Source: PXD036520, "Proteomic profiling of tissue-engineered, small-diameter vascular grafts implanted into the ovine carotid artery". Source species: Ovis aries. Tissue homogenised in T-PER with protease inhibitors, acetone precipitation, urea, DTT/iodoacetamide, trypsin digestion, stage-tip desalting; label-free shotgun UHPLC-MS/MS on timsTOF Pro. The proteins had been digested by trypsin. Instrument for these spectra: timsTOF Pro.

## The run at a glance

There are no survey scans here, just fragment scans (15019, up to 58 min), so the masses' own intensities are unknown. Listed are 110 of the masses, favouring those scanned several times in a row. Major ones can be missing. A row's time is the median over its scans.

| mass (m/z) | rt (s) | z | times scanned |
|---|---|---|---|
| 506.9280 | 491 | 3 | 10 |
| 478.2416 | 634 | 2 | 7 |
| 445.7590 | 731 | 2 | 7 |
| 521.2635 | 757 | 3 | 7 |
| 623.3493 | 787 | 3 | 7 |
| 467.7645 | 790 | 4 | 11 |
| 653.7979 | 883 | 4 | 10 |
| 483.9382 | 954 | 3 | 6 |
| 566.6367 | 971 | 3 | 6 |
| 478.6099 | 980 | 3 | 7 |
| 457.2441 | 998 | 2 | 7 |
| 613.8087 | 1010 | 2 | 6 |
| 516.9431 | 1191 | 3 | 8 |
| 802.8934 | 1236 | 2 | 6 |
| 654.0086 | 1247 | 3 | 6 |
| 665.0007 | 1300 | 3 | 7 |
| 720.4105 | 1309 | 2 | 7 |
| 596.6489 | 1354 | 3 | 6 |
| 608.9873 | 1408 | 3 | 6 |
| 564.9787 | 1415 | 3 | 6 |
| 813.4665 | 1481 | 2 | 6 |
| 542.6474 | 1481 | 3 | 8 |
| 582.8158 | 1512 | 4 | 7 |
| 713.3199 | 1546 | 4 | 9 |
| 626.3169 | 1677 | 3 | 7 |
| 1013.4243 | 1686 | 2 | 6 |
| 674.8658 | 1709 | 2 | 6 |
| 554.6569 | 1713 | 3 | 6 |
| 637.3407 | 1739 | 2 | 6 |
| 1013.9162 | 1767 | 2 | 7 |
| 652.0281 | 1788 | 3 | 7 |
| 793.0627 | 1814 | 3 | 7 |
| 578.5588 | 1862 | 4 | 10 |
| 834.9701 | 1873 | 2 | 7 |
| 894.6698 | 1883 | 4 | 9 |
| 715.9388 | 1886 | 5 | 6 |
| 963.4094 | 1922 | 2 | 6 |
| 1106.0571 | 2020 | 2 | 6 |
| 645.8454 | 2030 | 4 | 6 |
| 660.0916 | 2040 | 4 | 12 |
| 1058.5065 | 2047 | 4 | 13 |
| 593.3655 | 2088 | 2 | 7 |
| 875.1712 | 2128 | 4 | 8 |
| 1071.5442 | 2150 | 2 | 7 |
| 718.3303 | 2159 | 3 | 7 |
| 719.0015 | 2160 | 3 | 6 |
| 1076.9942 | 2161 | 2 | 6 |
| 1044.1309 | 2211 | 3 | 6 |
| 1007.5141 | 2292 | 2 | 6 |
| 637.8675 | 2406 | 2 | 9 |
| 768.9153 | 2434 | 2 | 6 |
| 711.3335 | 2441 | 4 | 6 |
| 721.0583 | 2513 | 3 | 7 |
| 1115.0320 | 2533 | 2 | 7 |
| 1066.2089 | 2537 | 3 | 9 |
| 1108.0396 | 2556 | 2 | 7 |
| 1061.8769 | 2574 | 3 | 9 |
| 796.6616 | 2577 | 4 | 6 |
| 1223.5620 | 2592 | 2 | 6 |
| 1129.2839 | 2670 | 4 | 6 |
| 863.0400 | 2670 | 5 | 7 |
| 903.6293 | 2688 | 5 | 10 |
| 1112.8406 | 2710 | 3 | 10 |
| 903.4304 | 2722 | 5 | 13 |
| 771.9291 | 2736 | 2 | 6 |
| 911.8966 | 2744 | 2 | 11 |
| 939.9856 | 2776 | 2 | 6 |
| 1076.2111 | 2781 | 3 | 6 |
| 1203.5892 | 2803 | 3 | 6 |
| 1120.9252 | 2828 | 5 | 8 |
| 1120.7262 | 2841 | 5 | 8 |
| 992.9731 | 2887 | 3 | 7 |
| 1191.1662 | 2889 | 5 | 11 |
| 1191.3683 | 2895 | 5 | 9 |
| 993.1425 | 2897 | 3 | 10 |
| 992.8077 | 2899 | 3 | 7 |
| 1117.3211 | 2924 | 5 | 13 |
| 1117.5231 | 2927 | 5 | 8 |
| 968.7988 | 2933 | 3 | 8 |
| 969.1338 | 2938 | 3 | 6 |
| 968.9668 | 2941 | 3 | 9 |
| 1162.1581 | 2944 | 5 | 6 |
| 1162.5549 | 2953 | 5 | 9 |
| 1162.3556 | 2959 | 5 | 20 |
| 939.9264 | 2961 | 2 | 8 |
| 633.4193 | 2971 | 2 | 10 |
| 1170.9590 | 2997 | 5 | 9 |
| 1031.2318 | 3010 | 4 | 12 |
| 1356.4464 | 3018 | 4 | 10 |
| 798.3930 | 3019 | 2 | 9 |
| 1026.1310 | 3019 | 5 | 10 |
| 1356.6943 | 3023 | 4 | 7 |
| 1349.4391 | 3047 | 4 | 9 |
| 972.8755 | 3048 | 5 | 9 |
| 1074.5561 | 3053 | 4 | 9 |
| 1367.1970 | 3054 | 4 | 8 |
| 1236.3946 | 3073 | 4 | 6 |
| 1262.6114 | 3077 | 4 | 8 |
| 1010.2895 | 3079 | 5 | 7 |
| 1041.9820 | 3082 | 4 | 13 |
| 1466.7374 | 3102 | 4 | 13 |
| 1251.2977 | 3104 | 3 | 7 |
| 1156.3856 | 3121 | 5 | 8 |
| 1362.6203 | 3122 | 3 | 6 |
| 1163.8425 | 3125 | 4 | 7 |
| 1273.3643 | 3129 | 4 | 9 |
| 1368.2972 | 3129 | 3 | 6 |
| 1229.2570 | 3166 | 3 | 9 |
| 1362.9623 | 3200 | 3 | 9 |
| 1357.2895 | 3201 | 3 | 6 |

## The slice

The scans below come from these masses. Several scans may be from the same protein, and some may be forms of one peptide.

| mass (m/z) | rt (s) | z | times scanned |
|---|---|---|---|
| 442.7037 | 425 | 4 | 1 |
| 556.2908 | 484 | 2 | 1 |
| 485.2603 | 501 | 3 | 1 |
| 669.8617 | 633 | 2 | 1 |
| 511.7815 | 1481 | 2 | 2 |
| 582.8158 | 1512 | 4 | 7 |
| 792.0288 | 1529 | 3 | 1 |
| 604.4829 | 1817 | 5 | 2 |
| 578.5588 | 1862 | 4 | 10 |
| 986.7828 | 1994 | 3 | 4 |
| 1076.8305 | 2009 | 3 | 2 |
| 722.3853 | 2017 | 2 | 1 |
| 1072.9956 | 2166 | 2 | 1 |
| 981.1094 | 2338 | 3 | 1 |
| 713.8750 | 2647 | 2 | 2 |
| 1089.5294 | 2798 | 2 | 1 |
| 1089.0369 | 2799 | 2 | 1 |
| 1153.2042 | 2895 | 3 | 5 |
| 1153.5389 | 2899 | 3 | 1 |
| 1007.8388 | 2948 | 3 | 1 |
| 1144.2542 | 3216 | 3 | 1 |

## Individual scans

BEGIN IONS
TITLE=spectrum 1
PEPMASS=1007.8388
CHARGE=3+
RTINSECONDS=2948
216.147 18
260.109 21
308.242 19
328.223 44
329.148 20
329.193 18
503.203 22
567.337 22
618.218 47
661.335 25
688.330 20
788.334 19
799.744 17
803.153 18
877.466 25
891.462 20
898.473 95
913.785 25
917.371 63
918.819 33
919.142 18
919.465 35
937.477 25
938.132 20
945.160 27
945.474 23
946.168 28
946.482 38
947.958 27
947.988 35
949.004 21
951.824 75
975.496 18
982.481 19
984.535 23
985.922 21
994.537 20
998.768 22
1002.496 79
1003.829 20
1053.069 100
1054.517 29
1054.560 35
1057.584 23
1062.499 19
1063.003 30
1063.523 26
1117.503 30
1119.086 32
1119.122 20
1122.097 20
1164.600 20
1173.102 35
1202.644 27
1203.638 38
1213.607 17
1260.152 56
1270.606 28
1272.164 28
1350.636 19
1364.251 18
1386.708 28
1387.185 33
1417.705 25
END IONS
Peptide candidates:
#1 GMADQDGLEPIIDKPLDDSLPLEMVGPR [90%]
From: Inter-alpha-trypsin inhibitor heavy chain H1 (JEQ12_008389, A0A835ZZU0)
Interpreted peaks:
b3: 260.109
y3: 329.193
b6: 618.218
b8: 788.334
y16++: 891.462
y8: 898.473
b9: 917.371
y17++: 947.988
y9-NH3: 994.537
y19++: 1053.069
b20++: 1062.499
b20++ isotope: 1063.003
y22++: 1202.644
y11: 1213.607
y23++: 1260.152

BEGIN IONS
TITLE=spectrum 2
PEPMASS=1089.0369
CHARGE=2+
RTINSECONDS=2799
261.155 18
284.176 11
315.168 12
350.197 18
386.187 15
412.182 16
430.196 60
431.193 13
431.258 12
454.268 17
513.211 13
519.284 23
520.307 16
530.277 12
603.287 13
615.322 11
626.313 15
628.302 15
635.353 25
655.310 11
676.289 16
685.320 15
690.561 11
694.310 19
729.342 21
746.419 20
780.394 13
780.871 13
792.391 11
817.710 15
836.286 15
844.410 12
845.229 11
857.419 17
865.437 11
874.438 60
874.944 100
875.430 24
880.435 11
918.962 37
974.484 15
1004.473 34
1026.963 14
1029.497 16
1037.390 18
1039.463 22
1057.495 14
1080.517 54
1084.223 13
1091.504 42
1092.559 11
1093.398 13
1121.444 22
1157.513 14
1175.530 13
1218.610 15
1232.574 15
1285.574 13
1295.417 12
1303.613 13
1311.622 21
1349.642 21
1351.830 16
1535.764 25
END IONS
Peptide candidates:
#1 NDLSPTTVMSEGAQNIVAAMK [90%]
From: Flavin reductase (NADPH) (JEQ12_005320, A0A836CX33)
Interpreted peaks:
a3: 315.168
b4-H2O: 412.182
b4: 430.196
b6: 628.302
b7: 729.342
y7: 746.419
y17-H2O++: 865.437
y17++: 874.438
y17++ isotope: 874.944
y19++: 974.484
parent-NH3++: 1080.517
b11-H2O: 1157.513
b11: 1175.530
y12: 1218.610
b13-H2O: 1285.574
y13: 1349.642

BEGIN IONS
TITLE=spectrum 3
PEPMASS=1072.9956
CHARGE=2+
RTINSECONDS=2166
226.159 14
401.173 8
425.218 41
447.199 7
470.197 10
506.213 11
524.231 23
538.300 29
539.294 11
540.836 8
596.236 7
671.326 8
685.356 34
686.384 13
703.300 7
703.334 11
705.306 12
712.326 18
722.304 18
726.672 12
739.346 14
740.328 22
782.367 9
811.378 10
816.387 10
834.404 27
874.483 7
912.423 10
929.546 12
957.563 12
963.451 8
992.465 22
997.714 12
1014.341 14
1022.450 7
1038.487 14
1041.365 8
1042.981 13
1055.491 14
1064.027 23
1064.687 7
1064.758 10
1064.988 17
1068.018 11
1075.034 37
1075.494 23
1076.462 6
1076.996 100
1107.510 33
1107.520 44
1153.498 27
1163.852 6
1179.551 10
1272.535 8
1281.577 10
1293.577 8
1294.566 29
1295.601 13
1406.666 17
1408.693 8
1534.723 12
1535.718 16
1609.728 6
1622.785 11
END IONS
Peptide candidates:
#1 YGTTTSQLDADGSYFLYSR [99%]
From: Uncharacterized protein (A0AC11DIZ4)
Interpreted peaks:
y3: 425.218
b5: 524.231
y4: 538.300
y5: 685.356
b7-NH3: 722.304
y14++: 811.378
b8-H2O: 834.404
y16++: 912.423
y8: 992.465
b10: 1038.487
y9: 1107.510
b11: 1153.498
y11: 1293.577
y12: 1406.666
y13: 1534.723
y13 isotope: 1535.718

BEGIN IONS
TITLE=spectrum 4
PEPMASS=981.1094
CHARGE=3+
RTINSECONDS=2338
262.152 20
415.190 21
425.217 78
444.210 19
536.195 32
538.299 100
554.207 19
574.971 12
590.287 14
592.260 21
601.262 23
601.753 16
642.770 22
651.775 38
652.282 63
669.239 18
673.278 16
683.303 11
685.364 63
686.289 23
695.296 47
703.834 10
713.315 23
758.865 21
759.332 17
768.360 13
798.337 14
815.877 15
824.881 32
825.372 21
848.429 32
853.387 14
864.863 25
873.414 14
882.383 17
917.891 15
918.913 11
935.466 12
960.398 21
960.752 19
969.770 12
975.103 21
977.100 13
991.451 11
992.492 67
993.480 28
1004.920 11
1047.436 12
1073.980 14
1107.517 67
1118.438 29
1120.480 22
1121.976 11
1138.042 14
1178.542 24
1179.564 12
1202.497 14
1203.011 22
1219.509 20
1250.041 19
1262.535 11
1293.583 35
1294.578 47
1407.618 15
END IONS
Relative to scan 3, the neutral mass is about 796.33 Da heavier. Recurring here: that scan's y3, y4, y5, y9 and y11.
Peptide candidates:
#1 [Gln->pyro-Glu]-QPESEDKYGTTTSQLDADGSYFLYSR [99%]
From: Uncharacterized protein (A0AC11DIZ4)
Interpreted peaks:
y2: 262.152
y3: 425.217
int SQLD: 444.210
b5-H2O: 536.195
y4: 538.299
b5: 554.207
b11-H2O++: 601.262
b11-NH3++: 601.753
b12-H2O++: 651.775
b12-NH3++: 652.282
b6: 669.239
y5: 685.364
b13-H2O++: 695.296
y12++: 703.834
y13-H2O++: 758.865
b14-H2O++: 759.332
b15-H2O++: 815.877
b15++: 824.881
y6: 848.429
y15-NH3++: 853.387
b16++: 882.383
b17++: 917.891
y7: 935.466
b8: 960.398
parent-H2O+++: 975.103
y18++: 991.451
y8: 992.492
b20++: 1047.436
y9: 1107.517
b21-NH3++: 1120.480
y10: 1178.542
b22++: 1202.497
b11: 1219.509
b23-H2O++: 1250.041
y11: 1293.583
y11 isotope: 1294.578
b13: 1407.618

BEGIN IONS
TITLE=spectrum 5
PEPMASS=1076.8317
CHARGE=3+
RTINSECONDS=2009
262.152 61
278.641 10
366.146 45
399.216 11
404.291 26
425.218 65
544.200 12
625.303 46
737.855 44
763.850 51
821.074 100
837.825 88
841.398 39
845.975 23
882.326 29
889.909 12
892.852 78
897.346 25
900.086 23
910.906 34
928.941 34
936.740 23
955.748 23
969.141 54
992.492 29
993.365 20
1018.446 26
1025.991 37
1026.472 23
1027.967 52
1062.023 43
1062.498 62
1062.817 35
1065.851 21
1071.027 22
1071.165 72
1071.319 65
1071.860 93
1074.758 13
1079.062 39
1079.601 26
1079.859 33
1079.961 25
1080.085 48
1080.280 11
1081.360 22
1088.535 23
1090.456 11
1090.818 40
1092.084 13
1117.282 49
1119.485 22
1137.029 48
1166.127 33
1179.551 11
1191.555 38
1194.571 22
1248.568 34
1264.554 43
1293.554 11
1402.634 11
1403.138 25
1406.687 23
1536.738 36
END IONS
Peptide candidates:
#1 [Carbamyl]-ARQPESEDKYGTTTSQLDADGSYFLYSR [30%]
From: Uncharacterized protein (A0AC11DIZ4), if the peptide is right
Interpreted peaks:
y2: 262.152
b3: 399.216
y3: 425.218
b5: 625.303
b7: 841.398
y8: 992.492
b18++: 1025.991
parent-NH3+++: 1071.165
y20++: 1137.029
y21++: 1194.571
y11: 1293.554
b25++: 1402.634
b25++ isotope: 1403.138
y12: 1406.687

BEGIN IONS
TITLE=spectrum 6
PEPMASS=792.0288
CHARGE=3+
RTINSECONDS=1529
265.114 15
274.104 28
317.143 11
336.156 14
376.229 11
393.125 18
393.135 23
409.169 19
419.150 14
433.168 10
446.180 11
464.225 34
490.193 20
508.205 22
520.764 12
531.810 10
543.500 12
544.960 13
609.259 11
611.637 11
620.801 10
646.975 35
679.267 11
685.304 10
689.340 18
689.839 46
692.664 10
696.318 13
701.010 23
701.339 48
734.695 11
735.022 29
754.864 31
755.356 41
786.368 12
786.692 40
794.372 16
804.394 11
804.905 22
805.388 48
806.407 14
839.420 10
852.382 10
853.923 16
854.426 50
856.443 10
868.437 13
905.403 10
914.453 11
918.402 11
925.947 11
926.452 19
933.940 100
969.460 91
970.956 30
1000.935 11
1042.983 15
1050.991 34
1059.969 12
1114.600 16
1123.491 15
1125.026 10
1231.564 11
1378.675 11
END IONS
Peptide candidates:
#1 GDTYAC[Carbamidomethyl]VVMHEALHNHYTQK [99%]
From: Uncharacterized protein (A0AC11DIZ4)
Interpreted peaks:
b3: 274.104
int TYA: 336.156
b4-H2O: 419.150
y7++: 464.225
b5-H2O: 490.193
b5: 508.205
y8++: 520.764
y10++: 620.801
y11++: 689.340
y12++: 754.864
y13++: 804.394
y14++: 853.923
b16++: 918.402
y15++: 933.940
y16++: 969.460
y17++: 1050.991

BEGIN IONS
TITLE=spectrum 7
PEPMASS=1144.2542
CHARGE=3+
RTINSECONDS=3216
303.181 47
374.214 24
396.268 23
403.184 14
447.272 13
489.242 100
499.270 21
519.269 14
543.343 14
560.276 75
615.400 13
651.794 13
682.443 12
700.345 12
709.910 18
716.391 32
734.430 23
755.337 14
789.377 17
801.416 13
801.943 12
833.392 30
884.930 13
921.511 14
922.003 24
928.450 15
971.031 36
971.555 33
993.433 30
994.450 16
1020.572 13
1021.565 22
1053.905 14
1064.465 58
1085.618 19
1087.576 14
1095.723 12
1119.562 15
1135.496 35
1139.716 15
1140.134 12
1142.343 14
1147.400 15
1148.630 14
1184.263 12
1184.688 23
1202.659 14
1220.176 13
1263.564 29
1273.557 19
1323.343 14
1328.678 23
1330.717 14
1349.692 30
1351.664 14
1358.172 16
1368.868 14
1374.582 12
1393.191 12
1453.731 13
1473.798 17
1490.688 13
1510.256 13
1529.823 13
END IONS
Peptide candidates:
#1 LISVFSSPQELGASLAQLVVQQAAC[Carbamidomethyl]C[Carbamidomethyl]LADAGAR [90%]
From: 6-phosphogluconolactonase (PGLS, A0AC11BCQ5)
Interpreted peaks:
y3: 303.181
y4: 374.214
y5: 489.242
y6: 560.276
b7-H2O: 716.391
y8: 833.392
y9: 993.433
y10: 1064.465
y11: 1135.496
y12: 1263.564
y13-NH3: 1374.582
y14: 1490.688
b15: 1529.823

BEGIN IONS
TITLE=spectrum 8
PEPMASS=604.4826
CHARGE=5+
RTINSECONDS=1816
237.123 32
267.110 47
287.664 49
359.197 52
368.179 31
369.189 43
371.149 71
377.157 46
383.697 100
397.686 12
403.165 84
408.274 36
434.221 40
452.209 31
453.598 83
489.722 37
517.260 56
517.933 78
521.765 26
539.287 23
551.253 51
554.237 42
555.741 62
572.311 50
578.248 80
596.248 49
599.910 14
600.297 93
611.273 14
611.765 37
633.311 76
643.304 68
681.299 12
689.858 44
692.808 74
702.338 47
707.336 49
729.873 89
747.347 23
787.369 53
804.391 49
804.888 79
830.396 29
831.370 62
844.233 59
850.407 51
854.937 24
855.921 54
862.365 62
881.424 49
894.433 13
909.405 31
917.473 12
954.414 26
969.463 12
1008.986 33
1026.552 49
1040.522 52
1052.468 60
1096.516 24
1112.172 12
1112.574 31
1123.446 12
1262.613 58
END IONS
Peptide candidates:
#1 SSWQRGDTYAC[Carbamidomethyl]VVMHEALHNHYTQK [90%]
From: Uncharacterized protein (A0AC11DIZ4)
Interpreted peaks:
y3-NH3: 359.197
y4: 539.287
b6: 702.338
y13++: 804.391
y13++ isotope: 804.888
b16++: 954.414
y16++: 969.463
y8: 1040.522

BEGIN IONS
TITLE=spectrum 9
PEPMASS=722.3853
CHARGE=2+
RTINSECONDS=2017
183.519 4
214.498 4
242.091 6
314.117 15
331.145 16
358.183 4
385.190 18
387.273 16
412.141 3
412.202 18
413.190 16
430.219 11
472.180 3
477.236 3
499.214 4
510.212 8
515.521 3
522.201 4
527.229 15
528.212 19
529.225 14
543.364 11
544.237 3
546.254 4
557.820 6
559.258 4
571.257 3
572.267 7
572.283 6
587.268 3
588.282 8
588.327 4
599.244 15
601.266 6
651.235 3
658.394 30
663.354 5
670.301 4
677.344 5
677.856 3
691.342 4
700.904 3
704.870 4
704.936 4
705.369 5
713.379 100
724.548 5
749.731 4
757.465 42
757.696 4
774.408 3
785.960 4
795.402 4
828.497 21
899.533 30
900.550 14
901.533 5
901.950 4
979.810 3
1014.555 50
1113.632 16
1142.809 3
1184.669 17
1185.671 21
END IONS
Peptide candidates:
#1 QMAVDAAVDGVVIR [99%]
From: Inter-alpha-trypsin inhibitor heavy chain H1 (JEQ12_008389, A0A835ZZU0)
Interpreted peaks:
b3-NH3: 314.117
b3: 331.145
y3: 387.273
b4-H2O: 412.202
b4-NH3: 413.190
b5-H2O: 527.229
b5-NH3: 528.212
y5: 543.364
y6: 658.394
parent-H2O++: 713.379
y7: 757.465
y8: 828.497
y9: 899.533
y10: 1014.555
y11: 1113.632
y12: 1184.669
y12 isotope: 1185.671

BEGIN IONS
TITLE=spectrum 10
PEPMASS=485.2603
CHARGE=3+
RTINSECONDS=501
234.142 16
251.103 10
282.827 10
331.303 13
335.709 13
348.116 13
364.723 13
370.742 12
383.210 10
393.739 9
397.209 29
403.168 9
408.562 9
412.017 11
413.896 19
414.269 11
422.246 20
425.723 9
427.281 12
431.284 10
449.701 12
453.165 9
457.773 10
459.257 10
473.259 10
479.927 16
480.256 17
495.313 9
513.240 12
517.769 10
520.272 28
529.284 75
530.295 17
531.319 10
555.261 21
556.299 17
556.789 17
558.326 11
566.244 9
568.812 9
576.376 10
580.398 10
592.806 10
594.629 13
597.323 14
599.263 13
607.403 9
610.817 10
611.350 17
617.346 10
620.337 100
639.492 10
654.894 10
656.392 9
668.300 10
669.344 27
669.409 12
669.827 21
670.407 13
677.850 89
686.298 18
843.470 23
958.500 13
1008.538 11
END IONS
Peptide candidates:
#1 VDKRVGISSDYSK [99%]
From: Uncharacterized protein (A0AC11DIZ4)
Interpreted peaks:
y2: 234.142
int YS: 251.103
y3: 397.209
y11+++: 413.896
b10++: 529.284
y5: 599.263
b11++: 610.817
y11++: 620.337
y12++: 677.850
y6: 686.298

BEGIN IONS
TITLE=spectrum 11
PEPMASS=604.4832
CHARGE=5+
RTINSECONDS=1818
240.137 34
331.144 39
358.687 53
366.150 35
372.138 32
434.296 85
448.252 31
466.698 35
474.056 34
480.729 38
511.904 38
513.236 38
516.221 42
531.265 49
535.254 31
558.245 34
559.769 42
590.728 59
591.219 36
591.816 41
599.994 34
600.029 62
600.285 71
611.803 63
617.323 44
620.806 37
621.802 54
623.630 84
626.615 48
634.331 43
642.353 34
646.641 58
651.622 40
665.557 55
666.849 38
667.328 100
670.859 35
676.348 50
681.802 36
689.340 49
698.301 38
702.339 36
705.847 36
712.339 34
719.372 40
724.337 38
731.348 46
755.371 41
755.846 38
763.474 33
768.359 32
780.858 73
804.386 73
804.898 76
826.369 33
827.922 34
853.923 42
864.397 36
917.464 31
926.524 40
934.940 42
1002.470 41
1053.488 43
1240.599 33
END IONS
Relative to scan 6, this peptide measures about 644.32 Da heavier. The peaks in common include that scan's y10++, y11++, y13++ and y14++.
Peptide candidates:
#1 SSWQRGDTYAC[Carbamidomethyl]VVMHEALHNHYTQK [90%]
From: Uncharacterized protein (A0AC11DIZ4)
Interpreted peaks:
y10-H2O++: 611.803
y10++: 620.806
y16+++: 646.641
y5: 676.348
y11++: 689.340
b6: 702.339
b13++: 755.846
y13++: 804.386
y14++: 853.923
y10: 1240.599

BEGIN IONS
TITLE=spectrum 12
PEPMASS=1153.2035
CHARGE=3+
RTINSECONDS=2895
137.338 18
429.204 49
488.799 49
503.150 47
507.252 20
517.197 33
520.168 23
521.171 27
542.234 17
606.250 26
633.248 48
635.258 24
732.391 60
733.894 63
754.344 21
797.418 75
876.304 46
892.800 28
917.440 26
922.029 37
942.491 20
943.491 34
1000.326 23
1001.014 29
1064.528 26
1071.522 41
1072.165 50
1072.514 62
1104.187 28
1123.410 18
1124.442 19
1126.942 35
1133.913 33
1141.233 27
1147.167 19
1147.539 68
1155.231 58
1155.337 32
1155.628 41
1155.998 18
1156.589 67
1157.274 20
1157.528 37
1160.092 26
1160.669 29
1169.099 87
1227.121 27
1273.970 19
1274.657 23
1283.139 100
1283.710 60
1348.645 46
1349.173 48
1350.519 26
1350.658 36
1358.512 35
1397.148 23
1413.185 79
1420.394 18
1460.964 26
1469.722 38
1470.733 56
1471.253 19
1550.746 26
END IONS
Peptide candidates:
#1 NMNC[Carbamidomethyl]IEMGGNPLENSGFEPGAFDGLKLNYLR [90%]
From: Biglycan (BGN, O46390)
Interpreted peaks:
y8++: 488.799
b4: 520.168
b5: 633.248
y13++: 732.391
b7-NH3: 876.304
y17++: 942.491
parent-NH3+++: 1147.539
y21-H2O++: 1160.092
y21++: 1169.099
y24++: 1283.139
y25++: 1348.645
y26++: 1413.185
y27++: 1469.722

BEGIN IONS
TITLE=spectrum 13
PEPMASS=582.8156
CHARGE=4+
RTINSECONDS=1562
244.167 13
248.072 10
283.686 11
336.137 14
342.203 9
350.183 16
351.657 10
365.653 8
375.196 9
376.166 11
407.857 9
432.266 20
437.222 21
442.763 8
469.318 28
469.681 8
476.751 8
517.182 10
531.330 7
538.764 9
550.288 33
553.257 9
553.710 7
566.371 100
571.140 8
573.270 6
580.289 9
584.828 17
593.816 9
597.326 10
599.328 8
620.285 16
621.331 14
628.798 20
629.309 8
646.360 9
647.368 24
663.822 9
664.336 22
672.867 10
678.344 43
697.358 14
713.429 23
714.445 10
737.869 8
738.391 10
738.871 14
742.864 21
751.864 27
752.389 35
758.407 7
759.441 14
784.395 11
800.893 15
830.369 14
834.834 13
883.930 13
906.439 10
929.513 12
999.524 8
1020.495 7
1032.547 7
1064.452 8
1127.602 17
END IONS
Peptide candidates:
#1 C[Carbamidomethyl]SKPPC[Carbamidomethyl]VSRPSVFIFPPKPK [99%]
From: Uncharacterized protein (A0AC11DIZ4)
Interpreted peaks:
y2: 244.167
b2: 248.072
y5++: 283.686
b6++: 365.653
b3: 376.166
y4: 469.318
y5: 566.371
b11-NH3++: 620.285
b11++: 628.798
b12++: 678.344
y6: 713.429
b13-H2O++: 742.864
b13++: 751.864

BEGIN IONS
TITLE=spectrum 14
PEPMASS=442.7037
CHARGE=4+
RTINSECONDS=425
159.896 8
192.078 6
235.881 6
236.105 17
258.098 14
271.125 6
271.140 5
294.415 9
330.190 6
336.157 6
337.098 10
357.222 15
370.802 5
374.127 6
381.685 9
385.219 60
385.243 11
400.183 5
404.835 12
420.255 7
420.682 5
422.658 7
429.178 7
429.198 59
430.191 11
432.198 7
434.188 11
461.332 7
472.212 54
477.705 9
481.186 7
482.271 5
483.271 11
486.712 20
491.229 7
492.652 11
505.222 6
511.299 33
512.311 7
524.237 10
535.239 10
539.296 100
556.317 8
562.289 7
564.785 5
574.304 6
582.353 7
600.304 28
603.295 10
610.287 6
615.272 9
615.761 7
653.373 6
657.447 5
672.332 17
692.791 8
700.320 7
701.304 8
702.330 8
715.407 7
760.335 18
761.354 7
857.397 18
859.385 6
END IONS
Peptide candidates:
#1 RVEPGC[Carbamidomethyl]PDPC[Carbamidomethyl]KHC[Carbamidomethyl]R [99%]
From: Uncharacterized protein (A0AC11DIZ4)
Interpreted peaks:
a3: 357.222
b3: 385.219
y6-NH3++: 420.682
y6++: 429.198
y3: 472.212
y7-H2O++: 477.705
b4: 482.271
y7++: 486.712
a5: 511.299
y8++: 535.239
b5: 539.296
y4: 600.304
y5: 760.335
y6: 857.397

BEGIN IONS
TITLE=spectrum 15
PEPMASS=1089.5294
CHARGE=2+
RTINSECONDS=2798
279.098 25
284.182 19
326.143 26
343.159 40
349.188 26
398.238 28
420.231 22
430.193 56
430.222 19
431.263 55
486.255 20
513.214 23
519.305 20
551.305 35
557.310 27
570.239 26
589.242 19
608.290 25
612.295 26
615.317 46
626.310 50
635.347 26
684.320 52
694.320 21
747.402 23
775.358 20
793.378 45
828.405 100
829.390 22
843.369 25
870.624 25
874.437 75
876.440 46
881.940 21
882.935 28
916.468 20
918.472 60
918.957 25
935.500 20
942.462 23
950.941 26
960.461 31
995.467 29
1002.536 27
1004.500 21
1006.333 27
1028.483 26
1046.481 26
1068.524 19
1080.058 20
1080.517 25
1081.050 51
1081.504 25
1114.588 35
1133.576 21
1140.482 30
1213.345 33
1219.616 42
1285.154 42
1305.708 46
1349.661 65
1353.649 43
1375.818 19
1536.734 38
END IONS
Peptide candidates:
#1 NDLSPTTVMSEGAQNIVAAMK via the M+1 peak [80%]
From: Flavin reductase (NADPH) (JEQ12_005320, A0A836CX33), if the peptide is right
Interpreted peaks:
b3: 343.159
y3: 349.188
int NIVA: 398.238
y4: 420.231
b4: 430.193
y5: 519.305
b8: 828.405
y17++: 874.437
y10: 1002.536
b10-H2O: 1028.483
b10: 1046.481
parent-NH3++: 1080.517
y13: 1349.661

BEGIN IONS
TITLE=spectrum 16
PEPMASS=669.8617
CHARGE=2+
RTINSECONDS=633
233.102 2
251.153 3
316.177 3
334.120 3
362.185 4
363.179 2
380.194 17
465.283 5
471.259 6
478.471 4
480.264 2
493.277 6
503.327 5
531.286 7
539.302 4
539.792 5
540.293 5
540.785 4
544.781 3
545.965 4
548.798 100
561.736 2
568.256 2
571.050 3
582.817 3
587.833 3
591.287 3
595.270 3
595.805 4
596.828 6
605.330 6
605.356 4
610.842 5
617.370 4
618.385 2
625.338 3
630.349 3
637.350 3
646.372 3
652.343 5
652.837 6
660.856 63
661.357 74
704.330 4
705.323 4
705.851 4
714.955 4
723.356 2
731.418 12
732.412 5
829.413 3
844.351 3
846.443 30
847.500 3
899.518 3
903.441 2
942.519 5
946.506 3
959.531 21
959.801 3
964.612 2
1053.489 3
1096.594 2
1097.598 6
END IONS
Peptide candidates:
#1 ELHLDNNKLSR [99%]
From: Biglycan (BGN, O46390)
Interpreted peaks:
int LH: 251.153
b3-H2O: 362.185
b3: 380.194
a4: 465.283
y8-H2O++: 471.259
y8++: 480.264
b4: 493.277
y4: 503.327
y9-H2O++: 539.792
y9-NH3++: 540.293
y9++: 548.798
y10-NH3++: 596.828
y10++: 605.330
y5: 617.370
parent-H2O++: 660.856
parent-NH3++: 661.357
b6-H2O: 704.330
b6-NH3: 705.323
y6: 731.418
y7-NH3: 829.413
y7: 846.443
y8-NH3: 942.519
y8: 959.531
y9: 1096.594

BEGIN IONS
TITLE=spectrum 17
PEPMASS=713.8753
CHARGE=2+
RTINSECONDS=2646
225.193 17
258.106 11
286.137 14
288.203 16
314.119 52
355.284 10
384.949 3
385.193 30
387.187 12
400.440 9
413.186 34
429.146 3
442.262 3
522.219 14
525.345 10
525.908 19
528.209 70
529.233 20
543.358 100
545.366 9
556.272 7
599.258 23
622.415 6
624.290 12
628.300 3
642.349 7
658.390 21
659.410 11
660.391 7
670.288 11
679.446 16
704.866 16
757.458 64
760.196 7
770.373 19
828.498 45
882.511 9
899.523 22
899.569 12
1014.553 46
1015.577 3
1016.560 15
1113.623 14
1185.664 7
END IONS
Against scan 9, the neutral mass is about 17.02 Da lighter. Shared peaks include scan 9's y5, y6, y7, y8, y9, y10 and y11. Moved by the same mass: scan 9's b3 to 314.119.
Peptide candidates:
#1 [Gln->pyro-Glu]-QMAVDAAVDGVVIR [99%]
From: Inter-alpha-trypsin inhibitor heavy chain H1 (JEQ12_008389, A0A835ZZU0)
Interpreted peaks:
int DAA: 258.106
y2: 288.203
b3: 314.119
a4: 385.193
b4: 413.186
b5: 528.209
y5: 543.358
b6: 599.258
y6: 658.390
b7: 670.288
parent-H2O++: 704.866
y7: 757.458
y8: 828.498
y9-NH3: 882.511
y9: 899.523
y10: 1014.553
y11: 1113.623

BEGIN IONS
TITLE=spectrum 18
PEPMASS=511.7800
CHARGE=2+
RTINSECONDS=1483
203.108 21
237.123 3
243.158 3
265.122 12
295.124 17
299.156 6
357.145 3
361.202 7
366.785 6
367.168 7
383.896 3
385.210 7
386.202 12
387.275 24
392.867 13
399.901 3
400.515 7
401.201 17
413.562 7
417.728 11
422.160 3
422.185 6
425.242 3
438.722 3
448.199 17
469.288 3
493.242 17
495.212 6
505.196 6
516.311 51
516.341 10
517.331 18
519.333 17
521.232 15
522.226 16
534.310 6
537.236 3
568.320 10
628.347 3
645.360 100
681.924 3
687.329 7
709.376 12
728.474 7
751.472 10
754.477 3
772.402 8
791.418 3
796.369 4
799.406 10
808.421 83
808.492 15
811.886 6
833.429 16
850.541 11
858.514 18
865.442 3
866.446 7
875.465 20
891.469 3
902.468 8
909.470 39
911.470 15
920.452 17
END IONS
Peptide candidates:
#1 LTYEEVLR [90%]
From: Inter-alpha-trypsin inhibitor heavy chain H1 (JEQ12_008389, A0A835ZZU0)
Interpreted peaks:
y3: 387.275
int YEE: 422.160
y4: 516.311
y5: 645.360
y6: 808.421
y7-H2O: 891.469
y7: 909.470

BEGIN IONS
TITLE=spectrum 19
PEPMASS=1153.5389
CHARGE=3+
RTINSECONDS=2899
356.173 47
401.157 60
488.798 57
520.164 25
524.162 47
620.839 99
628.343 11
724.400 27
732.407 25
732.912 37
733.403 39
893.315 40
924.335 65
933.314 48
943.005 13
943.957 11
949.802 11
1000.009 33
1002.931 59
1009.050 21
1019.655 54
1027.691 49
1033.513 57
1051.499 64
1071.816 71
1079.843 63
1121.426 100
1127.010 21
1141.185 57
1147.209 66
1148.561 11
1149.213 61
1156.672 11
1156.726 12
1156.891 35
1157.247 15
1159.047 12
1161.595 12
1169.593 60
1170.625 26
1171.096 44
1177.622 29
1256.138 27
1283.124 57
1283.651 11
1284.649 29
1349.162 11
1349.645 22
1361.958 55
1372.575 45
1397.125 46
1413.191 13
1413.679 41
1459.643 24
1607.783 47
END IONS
Relative to scan 12, this peptide measures about 1.01 Da heavier. Recurring here: scan 12's b4, y8++ and y13++. Moved by the same mass, divided by the ion's charge: that scan's y21++ to 1169.593, y24++ to 1283.651, y25++ to 1349.162, y26++ to 1413.679.
Peptide candidates:
#1 NMNC[Carbamidomethyl]IEMGGNPLEN[Deamidated]SGFEPGAFDGLKLNYLR [65%]
#2 NMNC[Carbamidomethyl]IEMGGNPLENSGFEPGAFDGLKLN[Deamidated]YLR [15%]
From: Biglycan (BGN, O46390), if the peptide is right
Interpreted peaks, taking the likeliest candidate:
y8++: 488.798
b4: 520.164
y13++: 732.407
y13++ isotope: 732.912
b7: 893.315
b8-NH3: 933.314
y18++: 1000.009
b10: 1121.426
y21++: 1169.593
y24++: 1283.651
y25++: 1349.162
y26++: 1413.679

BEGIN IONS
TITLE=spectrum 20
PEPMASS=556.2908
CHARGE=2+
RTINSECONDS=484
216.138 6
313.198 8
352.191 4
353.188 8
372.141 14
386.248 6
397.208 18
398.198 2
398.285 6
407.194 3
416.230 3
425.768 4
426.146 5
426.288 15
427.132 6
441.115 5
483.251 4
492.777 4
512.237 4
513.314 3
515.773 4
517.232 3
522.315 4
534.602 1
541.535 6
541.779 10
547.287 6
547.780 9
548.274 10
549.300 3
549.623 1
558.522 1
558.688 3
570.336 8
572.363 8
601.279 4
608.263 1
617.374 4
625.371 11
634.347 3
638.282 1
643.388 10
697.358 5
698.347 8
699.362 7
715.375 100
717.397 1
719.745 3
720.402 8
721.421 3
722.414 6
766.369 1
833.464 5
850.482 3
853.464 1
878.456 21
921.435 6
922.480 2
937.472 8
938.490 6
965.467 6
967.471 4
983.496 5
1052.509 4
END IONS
Peptide candidates:
#1 RVGISSDYSK [99%]
From: Uncharacterized protein (A0AC11DIZ4)
Interpreted peaks:
y2-H2O: 216.138
b3: 313.198
y3: 397.208
y4: 512.237
b5: 513.314
parent-H2O++: 547.287
parent-NH3++: 547.780
b7-H2O: 697.358
b7-NH3: 698.347
b7: 715.375
y9-H2O: 937.472
b9: 965.467

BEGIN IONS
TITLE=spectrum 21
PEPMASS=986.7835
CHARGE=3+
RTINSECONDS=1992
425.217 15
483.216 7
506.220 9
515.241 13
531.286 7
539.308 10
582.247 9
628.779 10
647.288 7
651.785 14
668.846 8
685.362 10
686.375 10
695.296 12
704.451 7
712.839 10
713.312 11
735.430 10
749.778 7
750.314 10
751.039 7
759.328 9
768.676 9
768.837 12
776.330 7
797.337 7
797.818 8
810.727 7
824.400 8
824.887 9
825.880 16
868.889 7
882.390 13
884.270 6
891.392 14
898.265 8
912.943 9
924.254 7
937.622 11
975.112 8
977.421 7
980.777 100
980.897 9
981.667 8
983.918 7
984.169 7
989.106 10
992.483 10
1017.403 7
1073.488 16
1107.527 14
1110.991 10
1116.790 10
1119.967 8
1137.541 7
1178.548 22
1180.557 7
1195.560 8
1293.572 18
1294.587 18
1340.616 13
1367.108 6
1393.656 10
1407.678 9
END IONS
Against scan 4, the neutral mass is about 17.02 Da heavier. The peaks in common include scan 4's y3, y5, y8, y9, y10 and y11. Moved by the same mass: that scan's b8 to 977.421.
Peptide candidates:
#1 QPESEDKYGTTTSQLDADGSYFLYSR [90%]
From: Uncharacterized protein (A0AC11DIZ4)
Interpreted peaks:
y3: 425.217
y11++: 647.288
y5: 685.362
b7-NH3: 797.337
b16-NH3++: 882.390
b8: 977.421
parent-H2O+++: 980.777
b18++: 983.918
y8: 992.483
b9-NH3: 1017.403
y9: 1107.527
y10: 1178.548
y11: 1293.572
y24++: 1367.108

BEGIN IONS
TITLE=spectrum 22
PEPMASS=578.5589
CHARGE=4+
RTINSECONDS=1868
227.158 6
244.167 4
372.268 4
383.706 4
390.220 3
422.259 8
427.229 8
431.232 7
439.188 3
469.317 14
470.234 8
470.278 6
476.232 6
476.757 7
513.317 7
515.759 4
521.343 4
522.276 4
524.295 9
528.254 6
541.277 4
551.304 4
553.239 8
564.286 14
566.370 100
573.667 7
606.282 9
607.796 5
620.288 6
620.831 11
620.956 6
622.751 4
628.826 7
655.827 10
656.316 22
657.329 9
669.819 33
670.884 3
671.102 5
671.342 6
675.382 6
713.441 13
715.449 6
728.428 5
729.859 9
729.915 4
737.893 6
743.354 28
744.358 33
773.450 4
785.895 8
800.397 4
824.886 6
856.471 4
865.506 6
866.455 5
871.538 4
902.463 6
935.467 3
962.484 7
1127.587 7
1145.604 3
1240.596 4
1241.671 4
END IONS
Peptide candidates:
#1 C[Pyro-carbamidomethyl]SKPPC[Carbamidomethyl]VSRPSVFIFPPKPK [35%]
From: Uncharacterized protein (A0AC11DIZ4), if the peptide is right
Interpreted peaks:
y2: 244.167
y3: 372.268
int PSVF: 431.232
y4: 469.317
int FPPK: 470.278
b9++: 528.254
b5: 553.239
y5: 566.370
b11++: 620.288
b12++: 669.819
y6: 713.441
b13++: 743.354

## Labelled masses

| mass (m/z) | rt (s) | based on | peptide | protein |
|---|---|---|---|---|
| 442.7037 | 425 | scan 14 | RVEPGC[Carbamidomethyl]PDPC[Carbamidomethyl]KHC[Carbamidomethyl]R | Uncharacterized protein (A0AC11DIZ4) |
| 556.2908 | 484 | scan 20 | RVGISSDYSK | Uncharacterized protein (A0AC11DIZ4) |
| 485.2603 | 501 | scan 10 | VDKRVGISSDYSK | Uncharacterized protein (A0AC11DIZ4) |
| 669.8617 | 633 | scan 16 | ELHLDNNKLSR | BGN |
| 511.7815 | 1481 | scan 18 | LTYEEVLR | Inter-alpha-trypsin inhibitor heavy chain H1 (A0A835ZZU0) |
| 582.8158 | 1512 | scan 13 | C[Carbamidomethyl]SKPPC[Carbamidomethyl]VSRPSVFIFPPKPK | Uncharacterized protein (A0AC11DIZ4) |
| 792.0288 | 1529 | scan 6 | GDTYAC[Carbamidomethyl]VVMHEALHNHYTQK | Uncharacterized protein (A0AC11DIZ4) |
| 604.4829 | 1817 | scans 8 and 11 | SSWQRGDTYAC[Carbamidomethyl]VVMHEALHNHYTQK | Uncharacterized protein (A0AC11DIZ4) |
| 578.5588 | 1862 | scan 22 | C[Pyro-carbamidomethyl]SKPPC[Carbamidomethyl]VSRPSVFIFPPKPK (only a guess) | Uncharacterized protein (A0AC11DIZ4), if the peptide is right |
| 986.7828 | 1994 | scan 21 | QPESEDKYGTTTSQLDADGSYFLYSR | Uncharacterized protein (A0AC11DIZ4) |
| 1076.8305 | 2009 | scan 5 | [Carbamyl]-ARQPESEDKYGTTTSQLDADGSYFLYSR (only a guess) | Uncharacterized protein (A0AC11DIZ4), if the peptide is right |
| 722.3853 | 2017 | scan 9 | QMAVDAAVDGVVIR | Inter-alpha-trypsin inhibitor heavy chain H1 (A0A835ZZU0) |
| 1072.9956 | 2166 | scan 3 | YGTTTSQLDADGSYFLYSR | Uncharacterized protein (A0AC11DIZ4) |
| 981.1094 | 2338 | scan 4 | [Gln->pyro-Glu]-QPESEDKYGTTTSQLDADGSYFLYSR | Uncharacterized protein (A0AC11DIZ4) |
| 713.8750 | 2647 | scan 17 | [Gln->pyro-Glu]-QMAVDAAVDGVVIR | Inter-alpha-trypsin inhibitor heavy chain H1 (A0A835ZZU0) |
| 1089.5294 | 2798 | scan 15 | NDLSPTTVMSEGAQNIVAAMK via the M+1 peak (uncertain) | Flavin reductase (NADPH) (A0A836CX33), if the peptide is right |
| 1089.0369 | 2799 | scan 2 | NDLSPTTVMSEGAQNIVAAMK | Flavin reductase (NADPH) (A0A836CX33) |
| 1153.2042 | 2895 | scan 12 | NMNC[Carbamidomethyl]IEMGGNPLENSGFEPGAFDGLKLNYLR | BGN |
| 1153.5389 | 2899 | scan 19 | NMNC[Carbamidomethyl]IEMGGNPLEN[Deamidated]SGFEPGAFDGLKLNYLR (uncertain) | BGN, if the peptide is right |
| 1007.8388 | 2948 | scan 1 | GMADQDGLEPIIDKPLDDSLPLEMVGPR | Inter-alpha-trypsin inhibitor heavy chain H1 (A0A835ZZU0) |
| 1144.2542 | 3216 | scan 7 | LISVFSSPQELGASLAQLVVQQAAC[Carbamidomethyl]C[Carbamidomethyl]LADAGAR | PGLS |

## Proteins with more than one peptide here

- Scans 1, 9, 17 and 18: 3 peptides of Inter-alpha-trypsin inhibitor heavy chain H1 (JEQ12_008389, A0A835ZZU0). These scans cover residues 36-49, 157-164 and 608-635 of its 906 residues.
- Scans 3, 4, 6, 8, 10, 11, 13, 14, 20 and 21: 8 peptides of Uncharacterized protein (A0AC11DIZ4). These scans cover residues 65-78, 236-261, 272-291, 391-423 and 592-616 of its 624 residues. Scans 5 and 22 may belong here too.
- Scans 12 and 16: 2 peptides of Biglycan (BGN, O46390). These scans cover residues 185-215 and 282-292 of its 369 residues. Scan 19 may belong here too.